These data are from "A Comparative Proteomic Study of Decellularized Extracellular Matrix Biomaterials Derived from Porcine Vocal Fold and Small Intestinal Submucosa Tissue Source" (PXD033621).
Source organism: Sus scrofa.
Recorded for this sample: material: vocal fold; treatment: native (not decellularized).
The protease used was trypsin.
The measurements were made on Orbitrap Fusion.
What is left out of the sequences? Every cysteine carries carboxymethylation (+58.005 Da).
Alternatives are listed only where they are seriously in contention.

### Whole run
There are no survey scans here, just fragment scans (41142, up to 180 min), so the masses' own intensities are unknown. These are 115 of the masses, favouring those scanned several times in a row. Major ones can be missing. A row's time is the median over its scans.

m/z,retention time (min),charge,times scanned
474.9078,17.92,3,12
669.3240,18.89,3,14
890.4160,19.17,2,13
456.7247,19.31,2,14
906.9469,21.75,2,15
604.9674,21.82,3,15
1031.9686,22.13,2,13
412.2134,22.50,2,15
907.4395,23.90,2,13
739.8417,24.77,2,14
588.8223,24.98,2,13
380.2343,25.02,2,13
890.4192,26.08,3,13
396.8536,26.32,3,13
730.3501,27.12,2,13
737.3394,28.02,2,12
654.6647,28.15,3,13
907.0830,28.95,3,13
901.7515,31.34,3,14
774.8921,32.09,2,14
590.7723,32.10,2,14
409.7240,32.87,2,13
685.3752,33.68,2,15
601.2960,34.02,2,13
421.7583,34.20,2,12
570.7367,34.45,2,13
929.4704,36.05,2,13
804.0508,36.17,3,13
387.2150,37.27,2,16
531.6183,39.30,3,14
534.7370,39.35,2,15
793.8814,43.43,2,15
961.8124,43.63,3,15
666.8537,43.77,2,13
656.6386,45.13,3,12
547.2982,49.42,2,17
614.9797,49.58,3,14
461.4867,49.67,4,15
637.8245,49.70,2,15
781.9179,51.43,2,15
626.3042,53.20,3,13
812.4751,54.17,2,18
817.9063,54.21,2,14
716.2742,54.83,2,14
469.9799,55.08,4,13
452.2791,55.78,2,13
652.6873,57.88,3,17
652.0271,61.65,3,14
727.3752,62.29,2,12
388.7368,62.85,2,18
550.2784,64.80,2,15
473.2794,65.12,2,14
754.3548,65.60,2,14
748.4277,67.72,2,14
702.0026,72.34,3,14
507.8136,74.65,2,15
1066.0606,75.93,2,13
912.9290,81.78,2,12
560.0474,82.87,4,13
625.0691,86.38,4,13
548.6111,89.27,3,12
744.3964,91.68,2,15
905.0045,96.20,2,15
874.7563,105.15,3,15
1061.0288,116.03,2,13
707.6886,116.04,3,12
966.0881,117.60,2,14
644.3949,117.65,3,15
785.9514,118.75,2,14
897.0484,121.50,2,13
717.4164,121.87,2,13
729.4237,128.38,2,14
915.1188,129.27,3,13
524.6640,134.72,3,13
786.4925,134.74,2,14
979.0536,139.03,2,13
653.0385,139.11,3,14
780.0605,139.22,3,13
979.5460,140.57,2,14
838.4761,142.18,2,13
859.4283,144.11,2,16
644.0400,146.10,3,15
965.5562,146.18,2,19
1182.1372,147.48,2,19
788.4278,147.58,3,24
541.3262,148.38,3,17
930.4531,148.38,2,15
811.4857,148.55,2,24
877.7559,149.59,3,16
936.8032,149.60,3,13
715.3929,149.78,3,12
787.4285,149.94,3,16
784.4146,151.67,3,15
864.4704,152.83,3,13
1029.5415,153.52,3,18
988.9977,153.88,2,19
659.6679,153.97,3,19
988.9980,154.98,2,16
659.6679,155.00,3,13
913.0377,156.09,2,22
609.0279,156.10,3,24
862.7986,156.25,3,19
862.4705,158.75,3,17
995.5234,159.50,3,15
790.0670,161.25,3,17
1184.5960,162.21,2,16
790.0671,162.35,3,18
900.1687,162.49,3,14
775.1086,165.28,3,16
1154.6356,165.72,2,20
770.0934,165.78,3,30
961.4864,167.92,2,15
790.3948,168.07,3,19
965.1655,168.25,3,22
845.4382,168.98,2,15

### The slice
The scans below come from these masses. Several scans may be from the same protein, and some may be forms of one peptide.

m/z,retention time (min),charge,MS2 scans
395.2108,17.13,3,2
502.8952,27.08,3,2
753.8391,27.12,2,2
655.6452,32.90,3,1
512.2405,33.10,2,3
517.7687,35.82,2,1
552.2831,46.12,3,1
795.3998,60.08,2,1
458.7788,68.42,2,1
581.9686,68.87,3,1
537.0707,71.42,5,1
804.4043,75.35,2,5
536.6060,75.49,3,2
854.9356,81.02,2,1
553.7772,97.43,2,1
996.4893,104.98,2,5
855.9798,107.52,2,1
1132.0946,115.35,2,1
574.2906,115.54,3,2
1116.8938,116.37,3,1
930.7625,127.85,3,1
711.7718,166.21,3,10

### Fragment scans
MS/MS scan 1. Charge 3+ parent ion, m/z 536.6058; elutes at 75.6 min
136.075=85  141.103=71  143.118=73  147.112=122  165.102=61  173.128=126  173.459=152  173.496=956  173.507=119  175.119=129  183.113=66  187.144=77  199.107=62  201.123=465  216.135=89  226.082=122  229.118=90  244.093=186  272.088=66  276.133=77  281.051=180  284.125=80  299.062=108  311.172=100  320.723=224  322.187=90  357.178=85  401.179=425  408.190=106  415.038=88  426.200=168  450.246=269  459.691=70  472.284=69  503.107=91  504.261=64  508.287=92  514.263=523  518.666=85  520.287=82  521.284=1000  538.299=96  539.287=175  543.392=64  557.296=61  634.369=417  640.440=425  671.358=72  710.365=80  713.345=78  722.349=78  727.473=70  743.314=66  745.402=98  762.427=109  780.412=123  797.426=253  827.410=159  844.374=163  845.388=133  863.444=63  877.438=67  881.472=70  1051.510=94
Plausible peptides: {"ENISISSDQLAQFR": "very strong, 99%"}
Interpreted peaks: y_1 at 175.12, b_2-H2O at 226.08, b_2 at 244.09, y_2 at 322.19, b_3 at 357.18, b_4-H2O at 426.20, y_3 at 450.25, y_4-NH3 at 504.26, y_4 at 521.28, b_5-H2O at 539.29, b_5 at 557.30, y_5 at 634.37, b_7-H2O at 713.35, y_6-NH3 at 745.40, y_6 at 762.43, y_9 at 1051.51

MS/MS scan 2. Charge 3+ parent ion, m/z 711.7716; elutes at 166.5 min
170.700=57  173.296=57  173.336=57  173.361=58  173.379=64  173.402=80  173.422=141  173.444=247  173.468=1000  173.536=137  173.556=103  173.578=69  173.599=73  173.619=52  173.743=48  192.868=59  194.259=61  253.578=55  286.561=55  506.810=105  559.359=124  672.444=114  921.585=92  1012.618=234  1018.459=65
Plausible peptides: {"TLAQLLAPLLSPGSVLVLTAR": "weak, 60%"}
Interpreted peaks: y_10²⁺ at 506.81, y_5 at 559.36, y_6 at 672.44, b_9 at 921.59, y_10 at 1012.62

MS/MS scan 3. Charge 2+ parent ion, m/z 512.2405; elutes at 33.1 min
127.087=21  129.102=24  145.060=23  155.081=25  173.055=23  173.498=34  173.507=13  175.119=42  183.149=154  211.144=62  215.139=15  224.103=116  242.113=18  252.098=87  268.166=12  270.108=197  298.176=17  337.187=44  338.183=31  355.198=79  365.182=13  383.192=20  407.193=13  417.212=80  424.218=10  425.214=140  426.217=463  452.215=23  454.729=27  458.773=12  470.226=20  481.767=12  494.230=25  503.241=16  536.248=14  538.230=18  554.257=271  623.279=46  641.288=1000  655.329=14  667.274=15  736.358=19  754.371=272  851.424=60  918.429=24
Plausible peptides: {"DGPLSESYR": "very strong, 99%"}
Interpreted peaks: int GP-CO at 127.09, a_2 at 145.06, int GP at 155.08, b_2 at 173.06, y_1 at 175.12, int PL-CO at 183.15, int PL at 211.14, a_3 at 242.11, b_3-H2O at 252.10, int GPL at 268.17, b_3 at 270.11, int PLS at 298.18, y_2 at 338.18, a_4 at 355.20, b_4-H2O at 365.18, b_4 at 383.19, y_7-H2O²⁺ at 417.21, y_3 at 425.21, y_7²⁺ at 426.22, b_5-H2O at 452.22, y_8²⁺ at 454.73, b_5 at 470.23, prec-H2O²⁺ at 503.24, y_4-H2O at 536.25, y_4 at 554.26, y_5-H2O at 623.28, y_5 at 641.29, y_6-H2O at 736.36, y_6 at 754.37, y_7 at 851.42

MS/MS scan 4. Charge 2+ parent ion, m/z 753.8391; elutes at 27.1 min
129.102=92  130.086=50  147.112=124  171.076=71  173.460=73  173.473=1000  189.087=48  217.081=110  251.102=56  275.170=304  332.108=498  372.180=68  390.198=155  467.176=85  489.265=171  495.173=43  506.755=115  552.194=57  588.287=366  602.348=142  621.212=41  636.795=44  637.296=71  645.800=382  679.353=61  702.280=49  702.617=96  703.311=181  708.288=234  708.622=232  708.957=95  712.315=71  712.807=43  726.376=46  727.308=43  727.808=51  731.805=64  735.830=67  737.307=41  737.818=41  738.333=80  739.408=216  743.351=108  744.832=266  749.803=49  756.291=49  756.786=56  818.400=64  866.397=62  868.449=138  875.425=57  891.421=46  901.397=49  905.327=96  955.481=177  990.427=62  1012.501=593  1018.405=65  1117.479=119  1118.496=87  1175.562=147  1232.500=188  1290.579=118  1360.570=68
Plausible peptides: {"TDDYGSEHLVDGAK": "very strong, 99%"}
Interpreted peaks: y_1-H2O at 129.10, y_1-NH3 at 130.09, y_1 at 147.11, a_2 at 189.09, b_2 at 217.08, y_3 at 275.17, b_3 at 332.11, y_4 at 390.20, a_4 at 467.18, y_5 at 489.27, b_4 at 495.17, y_10²⁺ at 506.76, b_5 at 552.19, y_11²⁺ at 588.29, y_6 at 602.35, b_6-H2O at 621.21, y_12-H2O²⁺ at 636.80, y_12²⁺ at 645.80, y_13²⁺ at 703.31, y_7 at 739.41, prec-H2O²⁺ at 744.83, y_8 at 868.45, b_8 at 905.33, y_9 at 955.48, y_10 at 1012.50, b_9 at 1018.41, b_10 at 1117.48, y_11 at 1175.56, b_11 at 1232.50, y_12 at 1290.58, b_13 at 1360.57

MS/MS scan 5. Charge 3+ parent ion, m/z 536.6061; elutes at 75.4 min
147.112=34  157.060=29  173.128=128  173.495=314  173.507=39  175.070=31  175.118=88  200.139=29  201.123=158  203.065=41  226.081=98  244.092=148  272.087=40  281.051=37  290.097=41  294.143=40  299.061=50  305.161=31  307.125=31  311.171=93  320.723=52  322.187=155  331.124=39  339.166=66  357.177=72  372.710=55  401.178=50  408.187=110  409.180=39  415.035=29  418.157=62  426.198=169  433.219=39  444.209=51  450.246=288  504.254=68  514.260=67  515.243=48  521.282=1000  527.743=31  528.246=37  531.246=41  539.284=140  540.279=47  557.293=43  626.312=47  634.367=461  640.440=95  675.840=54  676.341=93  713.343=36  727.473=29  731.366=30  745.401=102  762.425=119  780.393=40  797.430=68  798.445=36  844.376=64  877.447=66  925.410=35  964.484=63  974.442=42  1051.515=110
Same precursor as scan 1 and at about the same time. Recurring here: scan 1's b_5, y_1, y_2, y_3, y_4, y_5, y_6 and y_9.
Plausible peptides: {"ENISISSDQLAQFR": "very strong, 99%"}
Interpreted peaks: int SS-H2O at 157.06, int IS-CO at 173.13, int SS at 175.07, y_1 at 175.12, int IS at 201.12, int SD at 203.07, b_2-H2O at 226.08, b_2 at 244.09, int SSD-H2O at 272.09, int SSD at 290.10, y_2-NH3 at 305.16, y_2 at 322.19, int SDQ at 331.12, b_3-H2O at 339.17, b_3 at 357.18, int SSDQ at 418.16, b_4-H2O at 426.20, y_3-NH3 at 433.22, b_4 at 444.21, y_3 at 450.25, y_4-NH3 at 504.25, y_4 at 521.28, b_5-H2O at 539.28, b_5 at 557.29, y_5 at 634.37, b_7-H2O at 713.34, y_6-NH3 at 745.40, y_6 at 762.43, y_7 at 877.45, y_8 at 964.48, b_9 at 974.44, y_9 at 1051.52

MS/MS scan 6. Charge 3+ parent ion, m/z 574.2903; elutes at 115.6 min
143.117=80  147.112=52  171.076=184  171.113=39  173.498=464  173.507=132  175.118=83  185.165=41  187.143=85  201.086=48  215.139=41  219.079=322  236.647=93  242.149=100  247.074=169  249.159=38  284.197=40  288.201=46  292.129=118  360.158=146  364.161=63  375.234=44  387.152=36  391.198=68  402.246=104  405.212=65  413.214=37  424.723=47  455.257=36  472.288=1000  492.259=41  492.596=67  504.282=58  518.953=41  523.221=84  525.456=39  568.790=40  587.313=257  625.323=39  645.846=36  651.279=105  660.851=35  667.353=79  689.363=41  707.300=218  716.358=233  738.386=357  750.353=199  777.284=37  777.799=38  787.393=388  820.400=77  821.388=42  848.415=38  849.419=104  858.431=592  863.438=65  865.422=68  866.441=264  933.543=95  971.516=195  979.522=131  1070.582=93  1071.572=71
Plausible peptides: {"DMIYQVLAAEDPSLR": "very strong, 99%"}
Interpreted peaks: y_1 at 175.12, int AE at 201.09, a_2 at 219.08, y_4²⁺ at 236.65, b_2 at 247.07, int VLA at 284.20, y_2 at 288.20, int YQ at 292.13, b_3 at 360.16, y_3 at 375.23, int AAED at 387.15, int YQV at 391.20, int IYQ at 405.21, y_4-NH3 at 455.26, y_4 at 472.29, int IYQV at 504.28, b_4 at 523.22, y_5 at 587.31, b_5 at 651.28, y_6 at 716.36, b_6 at 750.35, y_7 at 787.39, y_8 at 858.43, b_7 at 863.44, y_9 at 971.52, y_10 at 1070.58

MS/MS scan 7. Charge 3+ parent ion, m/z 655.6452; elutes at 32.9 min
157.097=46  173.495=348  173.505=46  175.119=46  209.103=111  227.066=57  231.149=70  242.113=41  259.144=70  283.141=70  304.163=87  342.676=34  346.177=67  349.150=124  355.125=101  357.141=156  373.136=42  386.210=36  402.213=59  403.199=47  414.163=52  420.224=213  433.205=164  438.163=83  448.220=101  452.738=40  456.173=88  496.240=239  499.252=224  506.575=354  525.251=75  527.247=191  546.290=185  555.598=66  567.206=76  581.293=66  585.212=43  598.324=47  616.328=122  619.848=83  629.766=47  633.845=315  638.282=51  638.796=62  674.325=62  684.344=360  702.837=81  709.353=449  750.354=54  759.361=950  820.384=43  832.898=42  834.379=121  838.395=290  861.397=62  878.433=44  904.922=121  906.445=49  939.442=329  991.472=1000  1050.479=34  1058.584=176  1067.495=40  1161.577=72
Plausible peptides: {"GVSGFP[Oxidation]GADGIP[Oxidation]GHP[Oxidation]GQGGPR": "weak, 50%", "GVSGFP[Oxidation]GADGIP[Oxidation]GHPGQGGP[Oxidation]R": "very weak, 25%"}
These differ only in where the modification sits.
Interpreted peaks, taking the likeliest candidate: b_2 at 157.10, y_1 at 175.12, int P[Oxidation]GA at 242.11, b_4-H2O at 283.14, y_7²⁺ at 342.68, int P[Oxidation]GAD at 357.14, int P[Oxidation]GADG at 414.16, a_5 at 420.22, b_5 at 448.22, y_10²⁺ at 496.24, int P[Oxidation]GADGI at 527.25, y_12²⁺ at 581.29, y_14²⁺ at 674.33, y_7 at 684.34, y_15²⁺ at 702.84, y_16-H2O²⁺ at 750.35, y_16²⁺ at 759.36, y_17²⁺ at 832.90, y_18²⁺ at 861.40, y_9 at 878.43, y_19²⁺ at 904.92, y_10 at 991.47, y_12 at 1161.58

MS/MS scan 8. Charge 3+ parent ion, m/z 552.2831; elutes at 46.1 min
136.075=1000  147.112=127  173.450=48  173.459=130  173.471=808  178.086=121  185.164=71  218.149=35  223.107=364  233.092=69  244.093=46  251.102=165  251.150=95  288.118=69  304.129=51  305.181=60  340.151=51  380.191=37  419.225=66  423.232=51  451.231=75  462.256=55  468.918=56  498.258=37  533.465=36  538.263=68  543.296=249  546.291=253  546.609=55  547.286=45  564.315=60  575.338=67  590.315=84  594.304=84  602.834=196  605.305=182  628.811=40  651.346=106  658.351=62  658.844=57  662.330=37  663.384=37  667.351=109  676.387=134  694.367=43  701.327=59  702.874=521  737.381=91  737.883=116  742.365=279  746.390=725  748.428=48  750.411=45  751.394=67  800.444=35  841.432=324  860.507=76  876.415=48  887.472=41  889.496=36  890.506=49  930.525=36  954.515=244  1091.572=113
Plausible peptides: {"YSAELHIVHWNSAK": "very strong, 99%"}
Interpreted peaks: immonium Y at 136.08, y_1 at 147.11, y_2 at 218.15, a_2 at 223.11, b_2-H2O at 233.09, b_2 at 251.10, int LH at 251.15, int SAE at 288.12, b_3-H2O at 304.13, y_3 at 305.18, int ELH at 380.19, y_4 at 419.23, int AELH at 451.23, y_12³⁺ at 468.92, y_9²⁺ at 546.29, prec-NH3³⁺ at 546.61, y_10²⁺ at 602.83, y_5 at 605.31, y_11-H2O²⁺ at 658.35, y_11-NH3²⁺ at 658.84, y_11²⁺ at 667.35, y_12-NH3²⁺ at 694.37, b_6 at 701.33, y_12²⁺ at 702.87, y_13-H2O²⁺ at 737.38, y_13-NH3²⁺ at 737.88, y_6 at 742.37, y_13²⁺ at 746.39, y_7 at 841.43, y_8 at 954.52, y_9 at 1091.57

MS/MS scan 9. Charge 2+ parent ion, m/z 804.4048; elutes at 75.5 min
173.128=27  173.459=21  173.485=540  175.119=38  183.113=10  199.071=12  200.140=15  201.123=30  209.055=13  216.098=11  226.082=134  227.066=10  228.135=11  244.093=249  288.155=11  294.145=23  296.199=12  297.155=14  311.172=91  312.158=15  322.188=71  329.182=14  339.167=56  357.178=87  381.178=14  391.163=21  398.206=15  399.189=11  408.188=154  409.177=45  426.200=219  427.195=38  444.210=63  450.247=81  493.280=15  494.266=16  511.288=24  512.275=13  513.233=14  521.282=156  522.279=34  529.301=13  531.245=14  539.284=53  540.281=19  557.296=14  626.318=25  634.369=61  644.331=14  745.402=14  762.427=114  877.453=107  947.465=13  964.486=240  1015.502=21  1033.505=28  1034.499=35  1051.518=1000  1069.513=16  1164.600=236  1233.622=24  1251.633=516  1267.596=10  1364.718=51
The same neutral mass as scan 1, in a different charge state and at about the same time. Recurring here: scan 1's b_5, y_1, y_2, y_3, y_4, y_5, y_6 and y_9.
Plausible peptides: {"ENISISSDQLAQFR": "very strong, 99%"}
Interpreted peaks: int IS-CO at 173.13, y_1 at 175.12, int IS-H2O at 183.11, int NI-CO at 200.14, int IS at 201.12, a_2 at 216.10, b_2-H2O at 226.08, b_2-NH3 at 227.07, int NI at 228.14, b_2 at 244.09, int SIS at 288.16, y_2 at 322.19, a_3 at 329.18, b_3-H2O at 339.17, b_3 at 357.18, b_4-H2O at 426.20, b_4 at 444.21, y_3 at 450.25, y_4 at 521.28, a_5 at 529.30, b_5-H2O at 539.28, b_5 at 557.30, y_11²⁺ at 626.32, y_5 at 634.37, b_6 at 644.33, y_6-NH3 at 745.40, y_6 at 762.43, y_7 at 877.45, y_8-NH3 at 947.47, y_8 at 964.49, y_9-H2O at 1033.51, y_9-NH3 at 1034.50, y_9 at 1051.52, b_10-H2O at 1069.51, y_10 at 1164.60, y_11-H2O at 1233.62, y_11 at 1251.63, y_12 at 1364.72

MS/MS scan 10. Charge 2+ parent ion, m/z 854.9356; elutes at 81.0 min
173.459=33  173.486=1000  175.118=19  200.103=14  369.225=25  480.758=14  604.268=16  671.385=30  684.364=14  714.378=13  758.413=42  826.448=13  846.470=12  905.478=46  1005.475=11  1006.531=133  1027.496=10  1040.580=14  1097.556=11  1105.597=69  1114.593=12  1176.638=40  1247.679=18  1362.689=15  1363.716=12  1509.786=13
Plausible peptides: {"AQFDAAVTFSPSQIAR": "very strong, 99%"}
Interpreted peaks: y_1 at 175.12, b_2 at 200.10, b_6 at 604.27, y_6 at 671.39, y_7 at 758.41, y_8 at 905.48, y_9 at 1006.53, y_10 at 1105.60, y_11 at 1176.64, y_12 at 1247.68, y_13 at 1362.69, y_14 at 1509.79

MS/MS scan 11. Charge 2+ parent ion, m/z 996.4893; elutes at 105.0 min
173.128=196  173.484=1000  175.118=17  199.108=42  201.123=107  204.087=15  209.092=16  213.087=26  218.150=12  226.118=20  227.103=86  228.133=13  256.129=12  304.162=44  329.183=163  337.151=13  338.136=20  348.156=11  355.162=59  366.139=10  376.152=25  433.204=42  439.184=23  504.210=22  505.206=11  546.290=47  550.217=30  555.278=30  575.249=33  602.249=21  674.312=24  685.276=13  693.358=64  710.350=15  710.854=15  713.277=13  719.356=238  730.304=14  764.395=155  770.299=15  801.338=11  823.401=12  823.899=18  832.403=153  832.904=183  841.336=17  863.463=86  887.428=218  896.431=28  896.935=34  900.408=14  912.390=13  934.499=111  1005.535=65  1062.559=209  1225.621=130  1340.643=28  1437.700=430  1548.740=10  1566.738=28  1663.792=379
Plausible peptides: {"TVQPEPDYGAAVAFLEER": "very strong, 99%"}
Interpreted peaks: a_2 at 173.13, y_1 at 175.12, int PE-CO at 199.11, b_2 at 201.12, int PE-H2O at 209.09, int PD at 213.09, int QP at 226.12, int PE at 227.10, int VQ at 228.13, y_2 at 304.16, b_3 at 329.18, int QPE-H2O at 337.15, int QPE at 355.16, int PDY at 376.15, y_3 at 433.20, int PEPD at 439.18, int PDYGA at 504.21, y_4 at 546.29, b_5 at 555.28, int PDYGAA at 575.25, int PEPDY at 602.25, y_5 at 693.36, y_13-H2O²⁺ at 710.35, y_13-H2O²⁺ iso1 at 710.85, y_13²⁺ at 719.36, y_6 at 764.40, y_15-H2O²⁺ at 823.40, y_15-H2O²⁺ iso1 at 823.90, y_15²⁺ at 832.40, y_15²⁺ iso1 at 832.90, y_7 at 863.46, y_16-H2O²⁺ at 887.43, y_16²⁺ at 896.43, y_16²⁺ iso1 at 896.94, y_8 at 934.50, y_9 at 1005.54, y_10 at 1062.56, y_11 at 1225.62, y_12 at 1340.64, y_13 at 1437.70, y_14-H2O at 1548.74, y_14 at 1566.74, y_15 at 1663.79

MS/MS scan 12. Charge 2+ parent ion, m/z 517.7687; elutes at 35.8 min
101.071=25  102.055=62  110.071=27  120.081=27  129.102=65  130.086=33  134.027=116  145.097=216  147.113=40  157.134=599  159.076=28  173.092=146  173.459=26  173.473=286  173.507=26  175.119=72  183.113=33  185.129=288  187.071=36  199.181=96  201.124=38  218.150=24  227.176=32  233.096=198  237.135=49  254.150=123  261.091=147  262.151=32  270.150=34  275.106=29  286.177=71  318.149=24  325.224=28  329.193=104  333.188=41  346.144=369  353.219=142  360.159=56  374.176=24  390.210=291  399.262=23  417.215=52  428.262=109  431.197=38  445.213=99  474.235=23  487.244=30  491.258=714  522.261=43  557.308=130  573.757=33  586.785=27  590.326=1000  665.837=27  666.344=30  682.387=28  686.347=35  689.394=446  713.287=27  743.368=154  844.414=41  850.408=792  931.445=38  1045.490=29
Plausible peptides: {"ALCVVTGASR": "very strong, 99%"}
Interpreted peaks: a_2 at 157.13, int TG at 159.08, y_1 at 175.12, int VT-H2O at 183.11, b_2 at 185.13, int VT at 201.12, int CV-CO at 233.10, int CV at 261.09, y_2 at 262.15, int LC at 275.11, a_3 at 318.15, y_3 at 333.19, b_3 at 346.14, int CVV at 360.16, int LCV at 374.18, y_4 at 390.21, a_4 at 417.22, b_4 at 445.21, y_5-NH3 at 474.24, y_5 at 491.26, y_6 at 590.33, y_7 at 689.39, y_8 at 850.41

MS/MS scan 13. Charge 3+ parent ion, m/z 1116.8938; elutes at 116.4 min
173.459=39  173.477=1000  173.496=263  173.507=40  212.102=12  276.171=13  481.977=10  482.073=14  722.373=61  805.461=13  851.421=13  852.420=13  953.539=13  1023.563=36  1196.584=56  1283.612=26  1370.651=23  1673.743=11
Plausible peptides: {"SVFKPFVFAPNISQLSDTSSPTFEPEYSVK": "strong, 90%"}
Interpreted peaks: y_6 at 722.37, b_7 at 805.46, y_7 at 851.42, y_7 iso1 at 852.42, b_9 at 1023.56, y_10 at 1196.58, y_11 at 1283.61, y_12 at 1370.65, y_15 at 1673.74

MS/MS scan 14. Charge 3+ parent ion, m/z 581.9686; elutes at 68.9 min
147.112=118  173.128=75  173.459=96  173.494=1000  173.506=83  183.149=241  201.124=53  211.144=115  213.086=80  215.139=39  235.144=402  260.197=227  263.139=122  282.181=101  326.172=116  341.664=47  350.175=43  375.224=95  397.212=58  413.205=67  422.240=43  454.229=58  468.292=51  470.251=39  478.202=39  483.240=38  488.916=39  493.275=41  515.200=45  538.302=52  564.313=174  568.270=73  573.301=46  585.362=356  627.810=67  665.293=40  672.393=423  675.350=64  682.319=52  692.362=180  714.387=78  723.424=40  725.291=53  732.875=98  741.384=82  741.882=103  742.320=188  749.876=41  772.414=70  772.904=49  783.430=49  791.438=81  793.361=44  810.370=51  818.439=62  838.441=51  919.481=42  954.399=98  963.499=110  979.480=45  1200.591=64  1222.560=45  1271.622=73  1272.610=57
Plausible peptides: {"VYPIAN[Deamidated]GNNQSPIDIK": "moderate, 75%", "VYPIANGN[Deamidated]NQSPIDIK": "very weak, 10%", "VYPIANGNN[Deamidated]QSPIDIK": "very weak, 10%"}
These differ only in where the modification sits.
Interpreted peaks, taking the likeliest candidate: y_1 at 147.11, a_2 at 235.14, y_2 at 260.20, b_2 at 263.14, int PIA at 282.18, int PID at 326.17, y_3 at 375.22, int PIAN[Deamidated] at 397.21, int SPID at 413.21, int PIAN[Deamidated]G at 454.23, int PIAN[Deamidated]GN at 568.27, y_5 at 585.36, y_6 at 672.39, y_14-NH3²⁺ at 732.88, y_14²⁺ at 741.38, y_14²⁺ iso1 at 741.88, y_7-NH3 at 783.43, y_11 at 1200.59, y_12 at 1271.62

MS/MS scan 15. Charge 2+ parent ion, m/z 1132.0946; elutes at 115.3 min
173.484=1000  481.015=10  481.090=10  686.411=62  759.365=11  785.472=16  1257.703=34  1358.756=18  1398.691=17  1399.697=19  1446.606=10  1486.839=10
Plausible peptides: {"ALQEATYQTPDFIVPLTDLK": "strong, 90%"}
Interpreted peaks: y_6 at 686.41, b_7-H2O at 759.37, y_7 at 785.47, y_11 at 1257.70, y_12 at 1358.76, y_13 at 1486.84

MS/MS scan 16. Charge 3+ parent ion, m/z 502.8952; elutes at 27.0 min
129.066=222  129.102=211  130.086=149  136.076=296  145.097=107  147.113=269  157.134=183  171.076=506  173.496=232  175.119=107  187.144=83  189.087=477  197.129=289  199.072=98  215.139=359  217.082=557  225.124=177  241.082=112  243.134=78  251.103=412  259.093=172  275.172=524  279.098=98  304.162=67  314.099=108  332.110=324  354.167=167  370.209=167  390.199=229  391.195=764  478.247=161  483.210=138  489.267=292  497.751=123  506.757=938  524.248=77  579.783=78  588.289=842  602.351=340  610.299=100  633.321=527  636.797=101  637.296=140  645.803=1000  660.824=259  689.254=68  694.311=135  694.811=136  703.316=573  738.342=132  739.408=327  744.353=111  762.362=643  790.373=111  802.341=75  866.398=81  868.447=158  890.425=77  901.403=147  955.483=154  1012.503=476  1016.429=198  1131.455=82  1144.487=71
Same neutral mass as scan 4, in a different charge state and at about the same time. Recurring here: that scan's y_7, y_8, y_9, y_10, y_10²⁺, y_11²⁺, y_12²⁺ and y_13²⁺.
Plausible peptides: {"TDDYGSEHLVDGAK": "very strong, 99%"}
Interpreted peaks: int GA at 129.07, y_1-H2O at 129.10, y_1-NH3 at 130.09, immonium Y at 136.08, y_1 at 147.11, a_2 at 189.09, b_2-H2O at 199.07, b_2 at 217.08, int DY-CO at 251.10, y_3 at 275.17, int DY at 279.10, b_3-H2O at 314.10, b_3 at 332.11, y_7²⁺ at 370.21, y_4 at 390.20, y_9²⁺ at 478.25, y_5 at 489.27, y_10-H2O²⁺ at 497.75, y_10²⁺ at 506.76, y_11²⁺ at 588.29, y_6 at 602.35, y_12-H2O²⁺ at 636.80, y_12-NH3²⁺ at 637.30, y_12²⁺ at 645.80, y_13-H2O²⁺ at 694.31, y_13-H2O²⁺ iso1 at 694.81, y_13²⁺ at 703.32, y_7 at 739.41, y_8 at 868.45, y_9 at 955.48, y_10 at 1012.50

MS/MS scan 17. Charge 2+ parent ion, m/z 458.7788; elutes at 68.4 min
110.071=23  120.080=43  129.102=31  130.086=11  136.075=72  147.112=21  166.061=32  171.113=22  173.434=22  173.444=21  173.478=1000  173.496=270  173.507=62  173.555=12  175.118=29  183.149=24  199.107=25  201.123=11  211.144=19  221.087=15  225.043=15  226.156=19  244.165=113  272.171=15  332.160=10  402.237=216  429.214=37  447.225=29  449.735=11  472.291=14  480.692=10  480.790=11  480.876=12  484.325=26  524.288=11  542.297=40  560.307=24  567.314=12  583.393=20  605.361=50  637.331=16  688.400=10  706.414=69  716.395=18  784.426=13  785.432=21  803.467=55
Plausible peptides: {"IPTFTIPK": "very strong, 99%"}
Interpreted peaks: immonium F at 120.08, y_1-H2O at 129.10, y_1-NH3 at 130.09, y_1 at 147.11, a_2 at 183.15, b_2 at 211.14, y_2-H2O at 226.16, y_2 at 244.17, y_7²⁺ at 402.24, int PTFT at 447.23, b_5-H2O at 542.30, b_5 at 560.31, y_5 at 605.36, y_6-H2O at 688.40, y_6 at 706.41, y_7 at 803.47

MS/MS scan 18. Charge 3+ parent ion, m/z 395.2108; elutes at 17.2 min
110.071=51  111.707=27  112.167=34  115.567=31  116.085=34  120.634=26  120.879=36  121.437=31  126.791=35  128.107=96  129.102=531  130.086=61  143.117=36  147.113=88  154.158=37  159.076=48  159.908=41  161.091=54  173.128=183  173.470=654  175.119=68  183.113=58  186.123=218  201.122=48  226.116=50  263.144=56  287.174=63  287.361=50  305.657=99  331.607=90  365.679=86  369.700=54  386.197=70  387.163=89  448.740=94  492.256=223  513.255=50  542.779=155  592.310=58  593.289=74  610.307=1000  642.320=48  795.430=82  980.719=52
Plausible peptides: {"VTSTGKPGHGSR": "very strong, 99%"}
Interpreted peaks: immonium H at 110.07, int TG at 159.08, a_2 at 173.13, y_1 at 175.12, b_2-H2O at 183.11, int GK at 186.12, b_2 at 201.12, int TGK at 287.17, y_6²⁺ at 305.66, y_9²⁺ at 448.74, y_10²⁺ at 492.26, y_5 at 513.26, y_11²⁺ at 542.78, prec²⁺ at 592.31, y_6 at 610.31, y_8 at 795.43

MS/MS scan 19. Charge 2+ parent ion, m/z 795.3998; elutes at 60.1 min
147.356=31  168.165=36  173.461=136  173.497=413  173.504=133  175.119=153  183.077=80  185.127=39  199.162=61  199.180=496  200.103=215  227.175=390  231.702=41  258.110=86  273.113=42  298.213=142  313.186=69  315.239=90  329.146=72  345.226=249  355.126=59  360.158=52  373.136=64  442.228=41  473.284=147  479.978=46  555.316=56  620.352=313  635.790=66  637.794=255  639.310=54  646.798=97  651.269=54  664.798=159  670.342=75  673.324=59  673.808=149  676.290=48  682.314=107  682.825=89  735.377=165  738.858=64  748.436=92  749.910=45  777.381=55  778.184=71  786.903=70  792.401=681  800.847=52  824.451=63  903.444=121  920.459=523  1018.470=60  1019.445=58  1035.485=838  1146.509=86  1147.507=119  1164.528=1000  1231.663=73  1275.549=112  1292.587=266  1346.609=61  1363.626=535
Plausible peptides: {"LLAQEDQGDFQGLR": "very strong, 99%"}
Interpreted peaks: y_1 at 175.12, int LA at 185.13, a_2 at 199.18, int AQ at 200.10, b_2 at 227.18, int QE at 258.11, b_3 at 298.21, int LAQ at 313.19, int AQE at 329.15, y_3 at 345.23, int QED-H2O at 355.13, int QED at 373.14, int LAQE at 442.23, y_4 at 473.28, b_5 at 555.32, y_5 at 620.35, y_11-H2O²⁺ at 637.79, y_11²⁺ at 646.80, b_6 at 670.34, y_12-NH3²⁺ at 673.81, y_12²⁺ at 682.31, y_6 at 735.38, y_13²⁺ at 738.86, y_7 at 792.40, y_8 at 920.46, y_9 at 1035.49, y_10-H2O at 1146.51, y_10-NH3 at 1147.51, y_10 at 1164.53, y_11 at 1292.59, y_12-NH3 at 1346.61, y_12 at 1363.63

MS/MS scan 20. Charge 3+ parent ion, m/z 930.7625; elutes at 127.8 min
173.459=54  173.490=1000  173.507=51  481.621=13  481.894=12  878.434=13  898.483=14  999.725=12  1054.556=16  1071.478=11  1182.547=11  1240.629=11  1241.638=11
Plausible peptides: {"AFEEQLQSWCQAAGEGVTFEFVQK": "weak, 60%"}
Interpreted peaks: y_7 at 898.48, y_9 at 1054.56, y_11 at 1240.63, y_11 iso1 at 1241.64

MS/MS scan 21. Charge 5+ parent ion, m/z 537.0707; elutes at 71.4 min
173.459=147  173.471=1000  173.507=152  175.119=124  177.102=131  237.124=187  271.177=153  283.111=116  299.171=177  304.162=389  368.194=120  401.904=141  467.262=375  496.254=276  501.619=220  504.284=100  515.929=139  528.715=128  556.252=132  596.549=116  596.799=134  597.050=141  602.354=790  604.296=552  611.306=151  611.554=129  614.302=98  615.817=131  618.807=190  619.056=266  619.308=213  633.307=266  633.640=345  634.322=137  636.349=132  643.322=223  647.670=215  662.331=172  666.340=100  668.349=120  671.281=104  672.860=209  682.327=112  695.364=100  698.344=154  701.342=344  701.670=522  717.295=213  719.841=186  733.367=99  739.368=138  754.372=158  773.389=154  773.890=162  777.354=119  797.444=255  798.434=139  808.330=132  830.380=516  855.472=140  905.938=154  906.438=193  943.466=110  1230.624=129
Plausible peptides: {"AAGVPALGFSPMNHTPVLLHDHDER": "very strong, 99%"}
Interpreted peaks: y_1 at 175.12, a_4 at 271.18, b_4 at 299.17, y_2 at 304.16, b_6 at 467.26, y_4 at 556.25, y_15³⁺ at 604.30, y_10²⁺ at 615.82, y_16³⁺ at 633.31, y_16³⁺ iso1 at 633.64, y_11²⁺ at 666.34, y_5 at 671.28, y_17³⁺ at 682.33, y_18³⁺ at 701.34, y_6 at 808.33, y_15²⁺ at 905.94, y_15²⁺ iso1 at 906.44, y_10 at 1230.62

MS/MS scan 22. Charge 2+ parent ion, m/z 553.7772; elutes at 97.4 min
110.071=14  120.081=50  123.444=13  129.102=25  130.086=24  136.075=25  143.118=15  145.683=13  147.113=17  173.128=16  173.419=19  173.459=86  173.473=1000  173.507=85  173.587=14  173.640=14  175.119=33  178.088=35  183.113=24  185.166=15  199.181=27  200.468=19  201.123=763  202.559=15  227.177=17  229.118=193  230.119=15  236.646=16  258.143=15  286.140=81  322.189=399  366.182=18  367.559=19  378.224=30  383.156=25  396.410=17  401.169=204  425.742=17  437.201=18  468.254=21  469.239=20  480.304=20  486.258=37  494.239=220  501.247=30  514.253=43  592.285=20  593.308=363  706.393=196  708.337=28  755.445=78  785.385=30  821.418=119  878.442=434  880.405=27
Plausible peptides: {"DLGDIVGDFR": "very strong, 99%"}
Interpreted peaks: immonium F at 120.08, y_1 at 175.12, a_2 at 201.12, b_2 at 229.12, a_3 at 258.14, b_3 at 286.14, y_2 at 322.19, b_4-H2O at 383.16, b_4 at 401.17, a_5 at 486.26, y_4 at 494.24, b_5 at 514.25, y_5 at 593.31, y_6 at 706.39, y_7 at 821.42, y_8 at 878.44

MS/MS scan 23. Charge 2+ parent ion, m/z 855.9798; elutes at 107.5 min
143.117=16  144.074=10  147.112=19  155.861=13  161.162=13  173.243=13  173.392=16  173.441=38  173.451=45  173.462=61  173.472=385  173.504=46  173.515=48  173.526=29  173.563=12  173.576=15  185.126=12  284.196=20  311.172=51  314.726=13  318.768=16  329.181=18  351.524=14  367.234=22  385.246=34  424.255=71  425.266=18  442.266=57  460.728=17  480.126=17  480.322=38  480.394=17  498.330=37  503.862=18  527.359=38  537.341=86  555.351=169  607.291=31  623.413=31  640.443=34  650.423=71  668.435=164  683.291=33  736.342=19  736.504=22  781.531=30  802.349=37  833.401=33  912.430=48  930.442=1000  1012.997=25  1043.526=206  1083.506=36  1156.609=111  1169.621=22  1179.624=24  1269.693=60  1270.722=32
Plausible peptides: {"GIISALLLPPETEETK": "very strong, 99%"}
Interpreted peaks: a_2 at 143.12, y_1 at 147.11, b_3 at 284.20, int IISA at 385.25, b_5-H2O at 424.26, b_5 at 442.27, a_6 at 527.36, b_6-H2O at 537.34, b_6 at 555.35, y_5 at 607.29, a_7 at 640.44, b_7-H2O at 650.42, b_7 at 668.44, int PPETEE at 683.29, y_6 at 736.34, y_8-H2O at 912.43, y_8 at 930.44, y_9 at 1043.53, y_10 at 1156.61, y_11 at 1269.69

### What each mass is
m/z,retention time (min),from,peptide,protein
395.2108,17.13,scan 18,VTSTGKPGHGSR,ACY1
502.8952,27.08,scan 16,TDDYGSEHLVDGAK,CA1
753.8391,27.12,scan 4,TDDYGSEHLVDGAK,CA1
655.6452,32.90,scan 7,GVSGFP[Oxidation]GADGIP[Oxidation]GHP[Oxidation]GQGGPR (only a guess),"COL4A2, if the peptide is right"
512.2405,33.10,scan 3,DGPLSESYR,CA1
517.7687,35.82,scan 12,ALCVVTGASR,SPR
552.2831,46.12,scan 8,YSAELHIVHWNSAK,CA1
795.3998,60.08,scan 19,LLAQEDQGDFQGLR,APOB
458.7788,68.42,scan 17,IPTFTIPK,APOB
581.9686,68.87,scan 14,VYPIAN[Deamidated]GNNQSPIDIK (site uncertain),CA1
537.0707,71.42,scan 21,AAGVPALGFSPMNHTPVLLHDHDER,ACY1
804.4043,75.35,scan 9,ENISISSDQLAQFR,CA1
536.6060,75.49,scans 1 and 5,ENISISSDQLAQFR,CA1
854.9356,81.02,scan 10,AQFDAAVTFSPSQIAR,Arylsulfatase A (A0A8D1BDQ3)
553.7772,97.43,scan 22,DLGDIVGDFR,L-fuconate dehydratase (A0A8D0X955)
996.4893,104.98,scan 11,TVQPEPDYGAAVAFLEER,ACY1
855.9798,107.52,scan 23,GIISALLLPPETEETK,APOB
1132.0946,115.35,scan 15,ALQEATYQTPDFIVPLTDLK,APOB
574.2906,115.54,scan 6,DMIYQVLAAEDPSLR,SPR
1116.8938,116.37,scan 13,SVFKPFVFAPNISQLSDTSSPTFEPEYSVK,SCRN3
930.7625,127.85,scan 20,AFEEQLQSWCQAAGEGVTFEFVQK (uncertain),"ACY1, if the peptide is right"
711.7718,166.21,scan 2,TLAQLLAPLLSPGSVLVLTAR (uncertain),"SPR, if the peptide is right"

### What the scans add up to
- Scans 1, 3, 4, 5, 8, 9, 14 and 16: 5 peptides of Carbonic anhydrase (CA1, A0A8D0JYP3). These scans cover residues 26-41, 88-96, 107-134 and 221-234 of its 267 residues.
- Scans 6 and 12: 2 peptides of Sepiapterin reductase (SPR, A0A480ZCU6). These scans cover residues 14-23 and 184-198 of its 266 residues. Scan 2 may belong here too.
- Scans 11, 18 and 21: 3 peptides of Aminoacylase-1 (ACY1, P37111). These scans cover residues 24-41, 198-209 and 353-377 of its 407 residues. Scan 20 may belong here too.
- Scans 15, 17, 19 and 23: 4 peptides of Apolipoprotein B (APOB, A0A8D1DBA1). These scans cover residues 156-171, 1334-1341, 2604-2623 and 4154-4167 of its 4574 residues.